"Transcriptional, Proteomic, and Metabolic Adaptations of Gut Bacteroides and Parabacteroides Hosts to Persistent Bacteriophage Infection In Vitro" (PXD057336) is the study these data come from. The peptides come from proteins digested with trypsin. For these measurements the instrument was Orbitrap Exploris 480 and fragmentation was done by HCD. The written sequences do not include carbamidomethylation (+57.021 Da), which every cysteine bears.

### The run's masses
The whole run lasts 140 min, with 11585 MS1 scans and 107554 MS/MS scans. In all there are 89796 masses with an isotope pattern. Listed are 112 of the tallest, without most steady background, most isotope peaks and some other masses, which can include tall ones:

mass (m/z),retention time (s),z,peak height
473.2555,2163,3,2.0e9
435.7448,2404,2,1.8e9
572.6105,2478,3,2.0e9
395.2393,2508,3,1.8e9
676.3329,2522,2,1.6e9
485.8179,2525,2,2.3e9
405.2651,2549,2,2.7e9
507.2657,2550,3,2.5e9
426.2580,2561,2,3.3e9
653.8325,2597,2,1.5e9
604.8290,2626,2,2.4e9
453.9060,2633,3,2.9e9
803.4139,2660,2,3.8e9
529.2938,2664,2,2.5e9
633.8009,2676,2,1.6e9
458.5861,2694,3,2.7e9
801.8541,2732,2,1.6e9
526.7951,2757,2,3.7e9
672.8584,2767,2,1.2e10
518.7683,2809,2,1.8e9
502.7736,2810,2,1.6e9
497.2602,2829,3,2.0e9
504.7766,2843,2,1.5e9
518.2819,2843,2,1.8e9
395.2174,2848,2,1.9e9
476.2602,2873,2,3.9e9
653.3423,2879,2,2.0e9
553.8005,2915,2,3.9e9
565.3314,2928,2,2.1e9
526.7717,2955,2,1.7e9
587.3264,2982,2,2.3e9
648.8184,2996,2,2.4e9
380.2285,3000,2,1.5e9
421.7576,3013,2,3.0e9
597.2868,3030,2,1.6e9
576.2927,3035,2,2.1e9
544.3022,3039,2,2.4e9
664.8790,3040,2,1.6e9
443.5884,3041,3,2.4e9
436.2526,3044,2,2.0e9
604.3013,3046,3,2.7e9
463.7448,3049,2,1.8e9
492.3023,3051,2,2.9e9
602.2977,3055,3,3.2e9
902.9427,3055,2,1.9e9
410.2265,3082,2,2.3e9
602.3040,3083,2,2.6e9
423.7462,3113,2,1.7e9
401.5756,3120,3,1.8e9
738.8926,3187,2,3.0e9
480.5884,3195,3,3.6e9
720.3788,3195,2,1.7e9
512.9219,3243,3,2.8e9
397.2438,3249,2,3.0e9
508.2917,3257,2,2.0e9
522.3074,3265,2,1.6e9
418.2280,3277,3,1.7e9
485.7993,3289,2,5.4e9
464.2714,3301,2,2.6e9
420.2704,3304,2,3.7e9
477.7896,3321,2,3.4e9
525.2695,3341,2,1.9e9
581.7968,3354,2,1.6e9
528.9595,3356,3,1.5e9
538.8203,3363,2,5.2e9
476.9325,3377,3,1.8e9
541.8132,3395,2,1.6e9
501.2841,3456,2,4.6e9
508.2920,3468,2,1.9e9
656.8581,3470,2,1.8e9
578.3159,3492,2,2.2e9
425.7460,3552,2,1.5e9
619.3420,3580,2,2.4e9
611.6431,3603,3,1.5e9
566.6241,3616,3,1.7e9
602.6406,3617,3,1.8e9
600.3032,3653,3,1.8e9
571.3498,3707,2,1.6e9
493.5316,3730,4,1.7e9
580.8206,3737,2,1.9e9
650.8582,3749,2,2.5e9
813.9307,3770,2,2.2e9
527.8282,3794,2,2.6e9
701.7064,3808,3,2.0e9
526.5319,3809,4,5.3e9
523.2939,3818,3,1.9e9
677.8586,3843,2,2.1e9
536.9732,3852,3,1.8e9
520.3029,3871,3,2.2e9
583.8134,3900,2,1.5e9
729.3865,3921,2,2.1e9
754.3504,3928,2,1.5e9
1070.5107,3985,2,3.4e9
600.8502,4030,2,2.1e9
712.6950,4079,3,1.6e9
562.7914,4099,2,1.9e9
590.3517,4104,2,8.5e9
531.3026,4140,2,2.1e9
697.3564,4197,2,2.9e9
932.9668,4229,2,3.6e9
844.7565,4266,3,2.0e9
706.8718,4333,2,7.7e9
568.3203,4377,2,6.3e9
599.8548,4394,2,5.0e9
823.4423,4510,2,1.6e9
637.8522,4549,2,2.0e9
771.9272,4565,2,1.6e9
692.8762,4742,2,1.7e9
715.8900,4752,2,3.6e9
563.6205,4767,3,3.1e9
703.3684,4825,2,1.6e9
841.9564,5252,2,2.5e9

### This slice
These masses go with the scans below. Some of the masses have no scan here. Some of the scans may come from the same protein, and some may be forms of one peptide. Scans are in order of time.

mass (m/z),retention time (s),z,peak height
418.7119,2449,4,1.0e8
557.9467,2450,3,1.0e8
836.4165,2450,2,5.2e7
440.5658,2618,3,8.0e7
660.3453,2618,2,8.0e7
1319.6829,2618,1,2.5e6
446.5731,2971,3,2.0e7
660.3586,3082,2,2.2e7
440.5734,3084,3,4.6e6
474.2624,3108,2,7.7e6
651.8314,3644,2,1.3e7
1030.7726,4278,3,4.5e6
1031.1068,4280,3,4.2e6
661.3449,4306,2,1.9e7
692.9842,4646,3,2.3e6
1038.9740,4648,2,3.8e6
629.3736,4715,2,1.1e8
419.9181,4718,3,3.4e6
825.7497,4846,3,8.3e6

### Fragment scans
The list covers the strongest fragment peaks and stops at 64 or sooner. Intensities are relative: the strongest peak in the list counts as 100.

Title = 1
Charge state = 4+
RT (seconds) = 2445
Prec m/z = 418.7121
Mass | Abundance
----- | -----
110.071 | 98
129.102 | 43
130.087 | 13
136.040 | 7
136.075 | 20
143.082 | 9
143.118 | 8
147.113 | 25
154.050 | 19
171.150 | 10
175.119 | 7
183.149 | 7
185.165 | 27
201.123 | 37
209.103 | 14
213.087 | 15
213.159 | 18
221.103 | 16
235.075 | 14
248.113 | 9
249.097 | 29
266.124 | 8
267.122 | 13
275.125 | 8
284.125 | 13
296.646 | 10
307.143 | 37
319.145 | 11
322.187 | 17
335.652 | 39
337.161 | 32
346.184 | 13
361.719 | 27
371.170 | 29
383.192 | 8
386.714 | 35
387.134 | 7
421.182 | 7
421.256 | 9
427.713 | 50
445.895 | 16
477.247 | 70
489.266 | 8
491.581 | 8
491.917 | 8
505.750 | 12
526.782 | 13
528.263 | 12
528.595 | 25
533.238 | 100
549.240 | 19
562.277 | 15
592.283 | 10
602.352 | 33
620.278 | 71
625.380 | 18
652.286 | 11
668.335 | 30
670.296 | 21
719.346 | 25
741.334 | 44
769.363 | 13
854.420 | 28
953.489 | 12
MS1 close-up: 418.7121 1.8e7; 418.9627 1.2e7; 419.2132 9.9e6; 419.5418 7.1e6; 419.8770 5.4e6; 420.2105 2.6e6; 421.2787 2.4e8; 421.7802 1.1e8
Marked peaks: y1 +K = 147.113 | y2 +C = 307.143 | y4 +PE = 533.238 | y4++ = 267.122 | y5 +H = 670.296 | y5++ = 335.652 | y6 +A = 741.334 | y6++ = 371.170 | y7 +L = 854.420 | y7++ = 427.713 | y8 +V = 953.489 | y8++ = 477.247 | y9++ +V = 526.782 | y12++ +PDA = 668.335 | y12+++ = 445.895 | y13+++ +H = 491.581 | b3 +AQH = 337.161 | b5 +PD = 549.240 | b5++ = 275.125 | b6 +A = 620.278 | b7 +V = 719.346 | y1-H2O = 129.102 | y1-NH3 = 130.087 | y5-H2O = 652.286 | a6 = 592.283 | internal-VL-CO = 185.165 | internal-AH = 209.103 | internal-PD = 213.087 | internal-VL = 213.159 | internal-QH = 266.124 | internal-PDA = 284.125 | internal-LAH = 322.187 | internal-PDAV = 383.192 | internal-PEC = 387.134 | internal-HPDA = 421.182 | internal-VLAH = 421.256 | H immonium = 110.071 | y13+++ isotope = 491.917
Top candidate: AQHPDAVVLAHPECK, probability 99%

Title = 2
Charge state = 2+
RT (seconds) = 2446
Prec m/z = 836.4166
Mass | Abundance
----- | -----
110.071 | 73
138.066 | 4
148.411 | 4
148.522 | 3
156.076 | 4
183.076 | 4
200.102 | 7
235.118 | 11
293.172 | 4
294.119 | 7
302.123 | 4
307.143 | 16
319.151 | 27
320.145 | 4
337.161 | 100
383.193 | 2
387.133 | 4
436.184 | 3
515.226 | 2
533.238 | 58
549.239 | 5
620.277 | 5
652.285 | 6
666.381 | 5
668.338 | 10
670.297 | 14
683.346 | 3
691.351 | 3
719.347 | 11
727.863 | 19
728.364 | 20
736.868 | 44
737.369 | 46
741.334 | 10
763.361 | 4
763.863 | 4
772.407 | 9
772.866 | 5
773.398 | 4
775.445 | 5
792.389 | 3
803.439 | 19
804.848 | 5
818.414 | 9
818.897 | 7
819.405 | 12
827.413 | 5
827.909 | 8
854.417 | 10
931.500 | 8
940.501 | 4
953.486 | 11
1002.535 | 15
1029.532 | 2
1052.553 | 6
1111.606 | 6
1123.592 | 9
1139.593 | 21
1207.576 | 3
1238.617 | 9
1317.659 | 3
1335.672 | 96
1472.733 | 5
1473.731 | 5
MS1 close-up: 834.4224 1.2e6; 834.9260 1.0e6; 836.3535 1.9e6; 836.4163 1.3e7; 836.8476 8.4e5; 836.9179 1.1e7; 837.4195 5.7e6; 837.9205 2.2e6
Same neutral mass as scan 1, in a different charge state and at about the same time. Shared peaks include scan 1's b7, y2, y4, y5, y6, y7, y8 and y12++.
Marked peaks: y2 +CK = 307.143 | y3 +E = 436.184 | y4 +P = 533.238 | y5 +H = 670.297 | y6 +A = 741.334 | y7 +L = 854.417 | y8 +V = 953.486 | y9 +V = 1052.553 | y10 +A = 1123.592 | y11 +D = 1238.617 | y12 +P = 1335.672 | y12++ = 668.338 | y13 +H = 1472.733 | y13++ = 736.868 | b2 +AQ = 200.102 | b3 +H = 337.161 | b5 +PD = 549.239 | b6 +A = 620.277 | b7 +V = 719.347 | b8 +V = 818.414 | b9 +L = 931.500 | b10 +A = 1002.535 | b11 +H = 1139.593 | b13++ +PE = 683.346 | b14++ +C = 763.361 | y4-H2O = 515.226 | y5-H2O = 652.285 | y12-H2O = 1317.659 | y13-H2O++ = 727.863 | y14-NH3++ = 792.389 | b2-NH3 = 183.076 | b3-H2O = 319.151 | a7 = 691.351 | precursor-H2O++ = 827.413 | precursor-NH3++ = 827.909 | internal-HP = 235.118 | internal-PDAV = 383.193 | internal-PEC = 387.133 | H immonium = 110.071 | y13-H2O++ isotope = 728.364 | y13++ isotope = 737.369 | b14++ isotope = 763.863 | y13 isotope = 1473.731
Top candidate: AQHPDAVVLAHPECK, probability 99%

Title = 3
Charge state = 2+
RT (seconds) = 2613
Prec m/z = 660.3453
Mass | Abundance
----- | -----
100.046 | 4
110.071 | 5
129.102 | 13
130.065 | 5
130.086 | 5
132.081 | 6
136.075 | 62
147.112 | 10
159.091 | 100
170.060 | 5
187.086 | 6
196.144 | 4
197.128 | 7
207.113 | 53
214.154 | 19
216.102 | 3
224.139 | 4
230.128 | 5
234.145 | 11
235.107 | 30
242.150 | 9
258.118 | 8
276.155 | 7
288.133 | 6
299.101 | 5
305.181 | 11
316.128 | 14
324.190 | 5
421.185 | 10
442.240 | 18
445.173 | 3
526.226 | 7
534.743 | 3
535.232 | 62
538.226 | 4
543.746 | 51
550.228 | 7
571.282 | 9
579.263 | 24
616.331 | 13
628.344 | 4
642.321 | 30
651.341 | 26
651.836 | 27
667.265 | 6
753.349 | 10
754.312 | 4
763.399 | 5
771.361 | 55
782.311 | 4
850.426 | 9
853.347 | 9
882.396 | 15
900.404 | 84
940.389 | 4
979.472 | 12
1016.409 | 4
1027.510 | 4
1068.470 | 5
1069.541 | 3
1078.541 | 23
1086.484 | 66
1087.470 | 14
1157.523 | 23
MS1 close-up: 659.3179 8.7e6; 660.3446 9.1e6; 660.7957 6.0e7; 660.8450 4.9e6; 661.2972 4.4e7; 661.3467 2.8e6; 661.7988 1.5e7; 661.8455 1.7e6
Marked peaks: y1 +K = 147.112 | y2 +E = 276.155 | y5 +PKD = 616.331 | y6 +F = 763.399 | y7 +S = 850.426 | y8 +E = 979.472 | y9 +V = 1078.541 | b2 +QI = 242.150 | y1-H2O = 129.102 | y1-NH3 = 130.086 | b2-H2O = 224.139 | b3-NH3 = 324.190 | b9-NH3 = 1027.510 | a2 = 214.154 | precursor-H2O++ = 651.341 | precursor-NH3++ = 651.836
Top candidate: QIVESFPKDEK, probability 99%
Probably co-isolated: YAWEEAEHASK [z=2] - y2 = 234.145 | b2 = 235.107 | y3 = 305.181 | b3 = 421.185 | y4 = 442.240 | b4 = 550.228 | y5 = 571.282 | y6 = 642.321 | y7 = 771.361 | y8 = 900.404 | b8 = 1016.409 | y9 = 1086.484 | y10 = 1157.523

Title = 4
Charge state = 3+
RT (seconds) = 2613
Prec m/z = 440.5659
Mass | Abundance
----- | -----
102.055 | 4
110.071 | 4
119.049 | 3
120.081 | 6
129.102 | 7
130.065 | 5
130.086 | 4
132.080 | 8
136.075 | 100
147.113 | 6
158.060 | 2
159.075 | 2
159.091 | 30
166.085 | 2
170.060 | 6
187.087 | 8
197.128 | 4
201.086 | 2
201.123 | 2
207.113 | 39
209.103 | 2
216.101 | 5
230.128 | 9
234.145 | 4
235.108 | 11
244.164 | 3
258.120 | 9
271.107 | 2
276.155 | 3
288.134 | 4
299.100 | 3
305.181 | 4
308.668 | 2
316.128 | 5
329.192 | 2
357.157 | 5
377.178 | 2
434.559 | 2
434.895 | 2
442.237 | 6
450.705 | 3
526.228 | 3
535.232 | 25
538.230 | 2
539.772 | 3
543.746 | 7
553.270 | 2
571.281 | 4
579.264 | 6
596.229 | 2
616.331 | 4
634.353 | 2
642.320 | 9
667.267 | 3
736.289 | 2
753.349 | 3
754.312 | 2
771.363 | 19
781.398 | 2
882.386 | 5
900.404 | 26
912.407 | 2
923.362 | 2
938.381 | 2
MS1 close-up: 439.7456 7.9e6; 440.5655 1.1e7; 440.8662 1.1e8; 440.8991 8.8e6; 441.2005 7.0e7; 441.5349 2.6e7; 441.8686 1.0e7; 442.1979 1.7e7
Same neutral mass as scan 3, in a different charge state and at about the same time. Shared peaks include that scan's y1, y2 and y5.
Marked peaks: y1 +K = 147.113 | y2 +E = 276.155 | y5 +PKD = 616.331 | y5++ = 308.668 | y9++ = 539.772 | y1-H2O = 129.102 | y1-NH3 = 130.086 | y3-H2O++ = 187.087 | precursor-H2O+++ = 434.559 | precursor-NH3+++ = 434.895 | E immonium = 102.055 | F immonium = 120.081
Top candidate: QIVESFPKDEK, probability 90%
Probably co-isolated: YAWEEAEHASK [z=3] - y2 = 234.145 | b2 = 235.108 | y3 = 305.181 | y4 = 442.237 | y5 = 571.281 | y6 = 642.320 | y7 = 771.363 | y8 = 900.404

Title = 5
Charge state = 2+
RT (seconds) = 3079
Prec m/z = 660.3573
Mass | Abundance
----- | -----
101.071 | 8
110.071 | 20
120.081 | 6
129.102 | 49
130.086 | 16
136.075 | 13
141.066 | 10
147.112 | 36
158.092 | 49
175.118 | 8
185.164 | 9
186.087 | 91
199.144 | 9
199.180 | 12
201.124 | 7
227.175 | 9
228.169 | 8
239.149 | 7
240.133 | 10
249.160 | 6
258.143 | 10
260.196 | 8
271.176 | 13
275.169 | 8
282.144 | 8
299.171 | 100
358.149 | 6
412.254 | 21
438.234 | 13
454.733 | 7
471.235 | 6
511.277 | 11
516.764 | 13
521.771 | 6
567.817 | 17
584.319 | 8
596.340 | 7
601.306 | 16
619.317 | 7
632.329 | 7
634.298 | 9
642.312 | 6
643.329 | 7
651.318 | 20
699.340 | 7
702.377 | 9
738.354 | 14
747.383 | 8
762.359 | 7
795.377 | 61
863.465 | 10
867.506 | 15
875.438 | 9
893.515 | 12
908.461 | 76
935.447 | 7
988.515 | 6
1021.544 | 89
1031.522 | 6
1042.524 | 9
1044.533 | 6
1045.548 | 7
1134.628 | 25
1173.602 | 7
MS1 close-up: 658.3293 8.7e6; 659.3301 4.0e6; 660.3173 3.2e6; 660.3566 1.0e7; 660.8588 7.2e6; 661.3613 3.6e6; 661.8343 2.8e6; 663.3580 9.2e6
Marked peaks: y1 +K = 147.112 | y2 +Q = 275.169 | y3 +Y = 438.234 | y5 +HY = 738.354 | y6 +G = 795.377 | y7 +L = 908.461 | y7++ = 454.733 | y8 +I = 1021.544 | y8++ = 511.277 | y9 +I = 1134.628 | y9++ = 567.817 | b2 +NA = 186.087 | b3 +I = 299.171 | b4 +I = 412.254 | b9 = 1045.548 | b10 +Q = 1173.602 | y1-H2O = 129.102 | y1-NH3 = 130.086 | y2-NH3 = 258.143 | b3-NH3 = 282.144 | a2 = 158.092 | a3 = 271.176 | internal-II-CO = 199.180 | internal-II = 227.175 | internal-GHY = 358.149 | internal-LGHY = 471.235 | Q immonium = 101.071 | H immonium = 110.071 | Y immonium = 136.075
Top candidate: NAIILGHYYQK, probability 99%

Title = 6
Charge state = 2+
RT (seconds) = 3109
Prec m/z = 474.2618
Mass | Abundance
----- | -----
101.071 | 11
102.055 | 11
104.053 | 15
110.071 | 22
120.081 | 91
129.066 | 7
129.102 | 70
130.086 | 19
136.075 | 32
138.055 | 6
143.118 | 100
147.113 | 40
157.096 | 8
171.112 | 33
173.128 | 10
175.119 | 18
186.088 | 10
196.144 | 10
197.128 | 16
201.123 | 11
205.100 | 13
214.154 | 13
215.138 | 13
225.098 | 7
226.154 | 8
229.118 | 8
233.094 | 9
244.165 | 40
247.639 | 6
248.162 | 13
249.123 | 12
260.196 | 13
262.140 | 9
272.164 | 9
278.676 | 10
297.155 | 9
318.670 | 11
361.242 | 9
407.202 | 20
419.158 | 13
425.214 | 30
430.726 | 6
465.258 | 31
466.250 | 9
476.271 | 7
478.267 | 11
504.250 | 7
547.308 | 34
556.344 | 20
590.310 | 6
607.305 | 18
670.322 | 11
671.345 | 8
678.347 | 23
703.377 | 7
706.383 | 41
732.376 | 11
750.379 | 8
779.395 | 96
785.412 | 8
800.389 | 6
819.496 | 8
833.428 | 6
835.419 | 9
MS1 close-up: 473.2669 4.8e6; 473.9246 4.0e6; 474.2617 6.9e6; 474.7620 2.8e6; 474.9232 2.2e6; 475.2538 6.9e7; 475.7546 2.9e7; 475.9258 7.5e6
Relative to scan 3, the neutral mass is about 372.17 Da lighter. Shared peaks include scan 3's y1. Moved by the same mass: that scan's y5 to 244.165 (y2 here), y7 to 478.267 (y4 here), y8 to 607.305 (y5 here), y9 to 706.383 (y6 here).
Marked peaks: y1 +K = 147.113 | y2 +P = 244.165 | y4 +SF = 478.267 | y5 +E = 607.305 | y6 +V = 706.383 | y1-H2O = 129.102 | y1-NH3 = 130.086 | y2-H2O = 226.154 | a1 = 101.071 | a2 = 214.154 | precursor-H2O++ = 465.258 | E immonium = 102.055 | F immonium = 120.081
Top candidate: QIVESFPK, probability 99%
Probably co-isolated: AVTMADITK [z=2] - b2 = 171.112 | y2 = 248.162 | y3 = 361.242 | y4 = 476.271 | y5 = 547.308 | y6 = 678.347 | y7 = 779.395

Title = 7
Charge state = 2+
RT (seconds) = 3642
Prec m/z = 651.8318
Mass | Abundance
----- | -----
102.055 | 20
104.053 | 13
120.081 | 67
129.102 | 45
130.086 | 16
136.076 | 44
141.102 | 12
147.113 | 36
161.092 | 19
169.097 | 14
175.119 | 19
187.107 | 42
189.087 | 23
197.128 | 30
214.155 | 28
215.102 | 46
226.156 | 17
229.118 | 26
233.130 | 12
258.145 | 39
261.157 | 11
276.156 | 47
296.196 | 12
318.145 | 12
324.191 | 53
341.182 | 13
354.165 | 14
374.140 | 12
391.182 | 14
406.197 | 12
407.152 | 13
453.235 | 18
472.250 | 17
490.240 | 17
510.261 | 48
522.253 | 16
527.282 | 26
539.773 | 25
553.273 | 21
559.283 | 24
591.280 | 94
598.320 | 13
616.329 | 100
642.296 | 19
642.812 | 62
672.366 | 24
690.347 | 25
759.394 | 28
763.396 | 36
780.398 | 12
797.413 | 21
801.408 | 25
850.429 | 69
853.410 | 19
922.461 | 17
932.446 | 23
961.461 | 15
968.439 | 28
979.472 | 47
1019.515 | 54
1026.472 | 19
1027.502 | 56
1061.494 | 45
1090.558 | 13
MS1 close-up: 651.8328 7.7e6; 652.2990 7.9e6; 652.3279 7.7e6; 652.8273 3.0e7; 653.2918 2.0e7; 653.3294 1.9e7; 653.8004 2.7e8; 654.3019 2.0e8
Against scan 4, this peptide measures about 17.03 Da lighter. Recurring here: scan 4's y1, y2, y5 and y9++.
Marked peaks: y1 +K = 147.113 | y2 +E = 276.156 | y3 +D = 391.182 | y5 +PK = 616.329 | y6 +F = 763.396 | y7 +S = 850.429 | y8 +E = 979.472 | y8++ = 490.240 | y9++ +V = 539.773 | b3 +(pyro)-QIV = 324.191 | b4 +E = 453.235 | b9 = 1027.502 | y1-H2O = 129.102 | y1-NH3 = 130.086 | y2-H2O = 258.145 | y5-H2O = 598.320 | y8-H2O = 961.461 | b5-H2O = 522.253 | a2 = 197.128 | a3 = 296.196 | internal-PK = 226.156 | internal-VE = 229.118 | internal-PKD = 341.182 | E immonium = 102.055 | F immonium = 120.081
Top candidate: (pyro)-QIVESFPKDEK, probability 99%
Probably co-isolated: QIEMELSPEAR [z=2] - y1 = 175.119 | y4 = 472.250 | y5 = 559.283 | y6 = 672.366 | y7 = 801.408 | y8 = 932.446 | y9 = 1061.494

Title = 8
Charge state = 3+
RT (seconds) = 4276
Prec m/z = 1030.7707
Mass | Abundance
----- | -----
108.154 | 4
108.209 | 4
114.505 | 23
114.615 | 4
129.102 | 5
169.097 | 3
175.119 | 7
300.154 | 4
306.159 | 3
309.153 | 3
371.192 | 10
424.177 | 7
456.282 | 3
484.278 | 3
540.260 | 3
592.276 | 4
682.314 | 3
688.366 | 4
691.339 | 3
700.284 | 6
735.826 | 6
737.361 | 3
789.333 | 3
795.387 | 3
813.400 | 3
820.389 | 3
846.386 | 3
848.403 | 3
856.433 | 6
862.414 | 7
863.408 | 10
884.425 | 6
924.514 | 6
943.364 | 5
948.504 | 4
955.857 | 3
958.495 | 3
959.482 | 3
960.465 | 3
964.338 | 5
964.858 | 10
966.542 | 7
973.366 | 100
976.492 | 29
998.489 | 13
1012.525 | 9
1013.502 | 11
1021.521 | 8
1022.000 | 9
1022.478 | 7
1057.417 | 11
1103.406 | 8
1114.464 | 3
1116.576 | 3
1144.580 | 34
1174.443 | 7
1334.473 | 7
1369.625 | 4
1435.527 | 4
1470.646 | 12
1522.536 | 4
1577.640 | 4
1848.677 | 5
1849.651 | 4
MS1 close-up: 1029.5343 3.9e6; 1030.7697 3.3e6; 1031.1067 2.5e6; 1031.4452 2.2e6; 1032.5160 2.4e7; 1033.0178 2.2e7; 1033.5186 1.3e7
Marked peaks: y1 +R = 175.119 | y2 +M = 306.159 | y4 +SF = 540.260 | y5 +C = 700.284 | y8 +CNE = 1103.406 | y9 +A = 1174.443 | y10 +C = 1334.473 | y11 +T = 1435.527 | y15 = 1848.677 | y16++ +P = 973.366 | y18++ +PA = 1057.417 | b7 = 863.408 | b8 +I = 976.492 | b10 +PA = 1144.580 | y16-NH3++ = 964.858 | b7-NH3 = 846.386 | internal-PA = 169.097 | internal-PPN = 309.153 | internal-PAPPND = 592.276 | internal-PQTTFI = 688.366
Top candidate: KCPQTTFIPAPPNDSTCACNECSFMR isolated at M+1, probability 99%

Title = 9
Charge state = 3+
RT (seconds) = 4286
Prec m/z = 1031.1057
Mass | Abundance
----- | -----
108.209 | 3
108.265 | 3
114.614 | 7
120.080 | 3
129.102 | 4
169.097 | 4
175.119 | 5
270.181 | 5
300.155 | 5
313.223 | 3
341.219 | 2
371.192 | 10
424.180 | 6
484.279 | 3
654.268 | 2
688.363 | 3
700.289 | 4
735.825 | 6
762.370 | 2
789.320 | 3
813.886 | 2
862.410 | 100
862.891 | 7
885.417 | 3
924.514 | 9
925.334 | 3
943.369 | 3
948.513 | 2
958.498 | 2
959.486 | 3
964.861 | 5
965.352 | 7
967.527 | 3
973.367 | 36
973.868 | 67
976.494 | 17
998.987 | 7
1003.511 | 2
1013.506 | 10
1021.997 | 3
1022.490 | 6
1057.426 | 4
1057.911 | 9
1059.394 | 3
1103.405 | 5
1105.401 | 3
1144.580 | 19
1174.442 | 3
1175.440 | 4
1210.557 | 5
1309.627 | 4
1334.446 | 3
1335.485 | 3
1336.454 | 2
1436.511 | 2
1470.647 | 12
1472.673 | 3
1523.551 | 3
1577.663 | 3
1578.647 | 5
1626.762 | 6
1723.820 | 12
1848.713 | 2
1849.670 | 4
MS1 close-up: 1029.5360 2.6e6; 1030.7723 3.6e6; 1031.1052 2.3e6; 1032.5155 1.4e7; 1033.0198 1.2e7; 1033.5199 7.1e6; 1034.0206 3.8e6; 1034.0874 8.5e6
Marked peaks: y1 +R = 175.119 | y10 = 1336.454 | b8 = 976.494 | b10 +PA = 1144.580 | y16-H2O++ = 965.352 | b8-H2O = 958.498 | F immonium = 120.080
Top candidate: KCPQTTFIPAPPNDSTCGCNECSFM(ox)R, probability 50%; or KCPQTTFIPAP(ox)PNDSTCGCNECSFMR, probability 5%; or KCPQTTFIPAPP(ox)NDSTCGCNECSFMR, probability 5%; or anything else, probability 40%

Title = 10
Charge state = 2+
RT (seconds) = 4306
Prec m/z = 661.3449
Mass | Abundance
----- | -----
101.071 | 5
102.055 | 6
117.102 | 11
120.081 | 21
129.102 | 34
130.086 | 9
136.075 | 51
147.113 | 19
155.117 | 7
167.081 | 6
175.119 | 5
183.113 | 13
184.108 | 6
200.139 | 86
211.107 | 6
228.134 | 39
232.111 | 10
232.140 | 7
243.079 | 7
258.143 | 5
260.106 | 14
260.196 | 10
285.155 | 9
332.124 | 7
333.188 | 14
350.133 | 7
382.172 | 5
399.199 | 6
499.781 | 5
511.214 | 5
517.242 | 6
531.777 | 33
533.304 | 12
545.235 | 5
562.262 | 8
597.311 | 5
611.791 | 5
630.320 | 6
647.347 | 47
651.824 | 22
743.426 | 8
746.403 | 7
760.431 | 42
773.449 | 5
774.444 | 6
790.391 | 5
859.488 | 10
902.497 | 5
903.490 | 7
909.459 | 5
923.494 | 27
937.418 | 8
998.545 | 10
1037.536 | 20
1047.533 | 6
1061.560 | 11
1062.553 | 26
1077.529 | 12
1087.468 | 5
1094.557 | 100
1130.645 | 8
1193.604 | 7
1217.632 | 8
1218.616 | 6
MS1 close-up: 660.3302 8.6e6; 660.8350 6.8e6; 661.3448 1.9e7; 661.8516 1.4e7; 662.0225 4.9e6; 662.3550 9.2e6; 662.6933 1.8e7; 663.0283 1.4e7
Marked peaks: y1 +R = 175.119 | y2 +G = 232.140 | y3 +T = 333.188 | y5 +SI = 533.304 | y6 +N = 647.347 | y7 +I = 760.431 | y8 +Y = 923.494 | y9 +N = 1037.536 | y10 +G = 1094.557 | b2 +NL = 228.134 | b3 +G = 285.155 | b4 +N = 399.199 | b5 +Y = 562.262 | y6-NH3 = 630.320 | y10-NH3 = 1077.529 | b2-NH3 = 211.107 | b4-NH3 = 382.172 | b5-NH3 = 545.235 | a2 = 200.139 | Y immonium = 136.075
Top candidate: NLGNYINSITGR, probability 99%

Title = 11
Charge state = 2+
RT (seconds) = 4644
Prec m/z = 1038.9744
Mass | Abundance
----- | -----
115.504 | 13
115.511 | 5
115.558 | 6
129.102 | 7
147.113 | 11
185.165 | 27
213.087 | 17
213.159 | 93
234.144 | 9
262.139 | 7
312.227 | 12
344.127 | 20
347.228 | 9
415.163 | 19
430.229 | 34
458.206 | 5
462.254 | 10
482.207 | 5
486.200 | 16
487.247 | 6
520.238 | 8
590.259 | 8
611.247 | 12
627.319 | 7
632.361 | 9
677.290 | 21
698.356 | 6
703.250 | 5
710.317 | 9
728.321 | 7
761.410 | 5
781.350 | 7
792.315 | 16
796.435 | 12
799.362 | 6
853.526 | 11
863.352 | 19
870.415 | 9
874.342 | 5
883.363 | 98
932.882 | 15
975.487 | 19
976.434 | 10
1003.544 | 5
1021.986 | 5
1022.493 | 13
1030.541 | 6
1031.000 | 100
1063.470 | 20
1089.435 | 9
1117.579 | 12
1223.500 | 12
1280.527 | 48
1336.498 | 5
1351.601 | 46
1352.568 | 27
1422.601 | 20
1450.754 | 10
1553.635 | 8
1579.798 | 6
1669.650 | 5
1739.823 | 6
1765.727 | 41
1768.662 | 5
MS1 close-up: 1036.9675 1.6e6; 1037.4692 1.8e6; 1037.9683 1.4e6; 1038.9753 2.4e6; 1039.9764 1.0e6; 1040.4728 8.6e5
Marked peaks: y1 +K = 147.113 | y2 +D = 262.139 | y4 +PA = 430.229 | y5 +C = 590.259 | y6 +S = 677.290 | y7 +D = 792.315 | y8 +A = 863.352 | y9 +L = 976.434 | y10 +S = 1063.470 | y11 +C = 1223.500 | y12 +G = 1280.527 | y14 +AA = 1422.601 | y15 +M = 1553.635 | y17 +PD = 1765.727 | y17++ = 883.363 | b2 +VL = 213.159 | b3 +V = 312.227 | y1-H2O = 129.102 | a2 = 185.165 | internal-PD = 213.087 | internal-PDM = 344.127 | internal-PDMA = 415.163 | internal-PDMAA = 486.200
Top candidate: VLVPDMAAGCSLADSCPADK, probability 99%

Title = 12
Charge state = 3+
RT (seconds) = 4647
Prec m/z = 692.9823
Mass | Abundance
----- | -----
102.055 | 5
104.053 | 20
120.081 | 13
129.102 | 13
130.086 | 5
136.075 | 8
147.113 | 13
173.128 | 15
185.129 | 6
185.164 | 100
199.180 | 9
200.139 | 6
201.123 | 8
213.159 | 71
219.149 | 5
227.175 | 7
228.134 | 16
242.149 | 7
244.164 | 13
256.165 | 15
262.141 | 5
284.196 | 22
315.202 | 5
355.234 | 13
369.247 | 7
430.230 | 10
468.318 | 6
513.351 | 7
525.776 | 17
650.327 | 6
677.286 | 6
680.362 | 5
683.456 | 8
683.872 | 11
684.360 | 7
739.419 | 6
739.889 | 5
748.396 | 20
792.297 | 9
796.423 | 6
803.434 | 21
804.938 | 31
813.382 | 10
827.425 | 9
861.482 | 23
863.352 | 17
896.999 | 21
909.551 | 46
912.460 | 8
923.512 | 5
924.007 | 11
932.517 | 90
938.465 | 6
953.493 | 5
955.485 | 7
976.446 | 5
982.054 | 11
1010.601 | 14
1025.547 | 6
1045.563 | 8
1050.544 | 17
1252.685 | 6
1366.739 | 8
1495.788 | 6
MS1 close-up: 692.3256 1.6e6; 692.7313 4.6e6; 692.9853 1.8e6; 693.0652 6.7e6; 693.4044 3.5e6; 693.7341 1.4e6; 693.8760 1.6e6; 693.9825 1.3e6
Same neutral mass as scan 11, in a different charge state and at about the same time. Recurring here: that scan's b2, y1, y2, y4, y6, y8 and y9.
Marked peaks: y1 +K = 147.113 | y2 +D = 262.141 | y4 +PA = 430.230 | y6 +SC = 677.286 | y8 +AD = 863.352 | y9 +L = 976.446 | b2 +VL = 213.159 | y1-H2O = 129.102 | y1-NH3 = 130.086 | a2 = 185.164 | M immonium = 104.053
Top candidate: VLVPDMAAGCSLADSCPADK, probability 90%
Probably co-isolated: IVAALLENNQTPEGIRIPK [z=3] - y2 = 244.164 | b3 = 284.196 | b4 = 355.234 | b5 = 468.318 | y4 = 513.351 | y6 = 683.456 | y8 = 909.551 | y9 = 1010.601 | y12 = 1366.739 | y13 = 1495.788

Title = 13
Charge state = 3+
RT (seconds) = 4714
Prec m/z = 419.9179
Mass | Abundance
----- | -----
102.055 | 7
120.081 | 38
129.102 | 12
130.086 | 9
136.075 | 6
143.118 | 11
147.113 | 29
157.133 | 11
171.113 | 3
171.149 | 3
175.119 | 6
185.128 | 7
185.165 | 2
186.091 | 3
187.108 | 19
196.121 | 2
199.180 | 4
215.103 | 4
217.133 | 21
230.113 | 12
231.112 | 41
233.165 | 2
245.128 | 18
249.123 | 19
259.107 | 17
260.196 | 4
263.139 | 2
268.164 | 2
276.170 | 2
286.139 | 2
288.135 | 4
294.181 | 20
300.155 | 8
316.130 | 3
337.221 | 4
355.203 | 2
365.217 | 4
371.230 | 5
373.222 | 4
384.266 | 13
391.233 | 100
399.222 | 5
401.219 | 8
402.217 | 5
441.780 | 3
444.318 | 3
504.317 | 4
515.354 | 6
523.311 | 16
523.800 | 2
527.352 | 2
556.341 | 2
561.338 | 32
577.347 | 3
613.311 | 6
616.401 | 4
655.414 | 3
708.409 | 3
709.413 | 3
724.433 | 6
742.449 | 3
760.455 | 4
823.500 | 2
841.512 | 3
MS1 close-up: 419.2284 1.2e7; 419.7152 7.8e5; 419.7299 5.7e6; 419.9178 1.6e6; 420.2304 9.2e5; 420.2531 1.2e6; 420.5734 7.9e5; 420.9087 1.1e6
Marked peaks: y1 +K = 147.113 | y2 +L = 260.196 | y4 +AL = 444.318 | y5 +A = 515.354 | y6 +T = 616.401 | y8 +GS = 760.455 | b2 +LA = 185.128 | b3 +D = 300.155 | b4 +V = 399.222 | y1-H2O = 129.102 | y1-NH3 = 130.086 | y8-H2O = 742.449 | y9-H2O = 841.512 | a2 = 157.133 | a4 = 371.230
Top candidate: LADVVGSTAALLK, probability 99%
Probably co-isolated: EFGLPFK [z=2] - y2 = 294.181 | y3 = 391.233 | y4 = 504.317 | y5 = 561.338 | y6 = 708.409

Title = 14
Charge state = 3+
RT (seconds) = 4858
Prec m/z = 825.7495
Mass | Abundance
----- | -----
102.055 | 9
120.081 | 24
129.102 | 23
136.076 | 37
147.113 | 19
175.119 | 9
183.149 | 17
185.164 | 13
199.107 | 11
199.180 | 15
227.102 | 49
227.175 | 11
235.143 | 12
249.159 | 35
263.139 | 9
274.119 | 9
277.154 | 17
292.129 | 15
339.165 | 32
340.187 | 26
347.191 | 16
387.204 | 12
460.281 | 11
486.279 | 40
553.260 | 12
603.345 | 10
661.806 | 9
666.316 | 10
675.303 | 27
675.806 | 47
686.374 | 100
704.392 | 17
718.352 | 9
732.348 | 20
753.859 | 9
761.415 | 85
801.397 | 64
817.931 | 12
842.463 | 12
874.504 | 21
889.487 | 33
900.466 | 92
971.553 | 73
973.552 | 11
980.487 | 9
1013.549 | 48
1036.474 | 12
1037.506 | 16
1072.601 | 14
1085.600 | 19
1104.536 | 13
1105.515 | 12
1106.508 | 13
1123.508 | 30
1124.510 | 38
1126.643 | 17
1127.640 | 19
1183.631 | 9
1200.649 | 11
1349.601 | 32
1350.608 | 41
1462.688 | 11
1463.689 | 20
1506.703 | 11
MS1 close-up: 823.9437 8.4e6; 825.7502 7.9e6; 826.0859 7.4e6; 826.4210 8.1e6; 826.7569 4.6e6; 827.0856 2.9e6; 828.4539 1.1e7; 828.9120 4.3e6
Marked peaks: y1 +K = 147.113 | y3 +AE = 347.191 | y4 +I = 460.281 | y6 +PE = 686.374 | y7 +D = 801.397 | y8 +V = 900.466 | y9 +I = 1013.549 | y10 +I = 1126.643 | b2 +LY = 277.154 | b8 = 1036.474 | b9 +S = 1123.508 | b11 +PE = 1349.601 | b11++ = 675.303 | b12 +I = 1462.688 | y1-H2O = 129.102 | a2 = 249.159 | internal-PEI = 340.187 | E immonium = 102.055 | Y immonium = 136.076 | b9 isotope = 1124.510 | y10 isotope = 1127.640 | b11 isotope = 1350.608
Top candidate: LYNCLKDESPEIIVDPEIAEK, probability 99%

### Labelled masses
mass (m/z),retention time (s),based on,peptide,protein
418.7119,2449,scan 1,AQHPDAVVLAHPECK,nadA
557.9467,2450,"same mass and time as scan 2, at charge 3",AQHPDAVVLAHPECK,nadA
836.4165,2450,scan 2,AQHPDAVVLAHPECK,nadA
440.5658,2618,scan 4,QIVESFPKDEK,nadA
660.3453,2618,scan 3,QIVESFPKDEK,nadA
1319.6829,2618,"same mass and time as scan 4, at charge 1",QIVESFPKDEK,nadA
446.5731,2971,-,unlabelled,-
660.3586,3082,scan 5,NAIILGHYYQK,nadA
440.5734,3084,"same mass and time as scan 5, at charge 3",NAIILGHYYQK,nadA
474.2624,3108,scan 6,QIVESFPK,nadA
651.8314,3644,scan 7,(pyro)-QIVESFPKDEK,nadA
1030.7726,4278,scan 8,KCPQTTFIPAPPNDSTCACNECSFMR isolated at M+1,nadA
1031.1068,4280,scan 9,KCPQTTFIPAPPNDSTCGCNECSFM(ox)R (only a guess),"a variant or close relative of nadA, if the peptide is right"
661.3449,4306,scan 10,NLGNYINSITGR,nadA
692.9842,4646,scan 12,VLVPDMAAGCSLADSCPADK,nadA
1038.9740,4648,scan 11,VLVPDMAAGCSLADSCPADK,nadA
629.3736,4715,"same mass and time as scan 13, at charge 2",LADVVGSTAALLK,nadA
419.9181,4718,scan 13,LADVVGSTAALLK,nadA
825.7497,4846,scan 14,LYNCLKDESPEIIVDPEIAEK,nadA

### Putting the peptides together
- Scans 1, 2, 3, 4, 5, 6, 7, 8, 10, 11, 12, 13 and 14: 9 peptides of Quinolinate synthase (nadA, A0A412P668, Bacteroides intestinalis). These scans cover residues 28-38, 87-106, 144-154, 162-173, 198-212, 218-230, 255-280 and 287-307 of its 324 residues. Scan 9 may belong here too.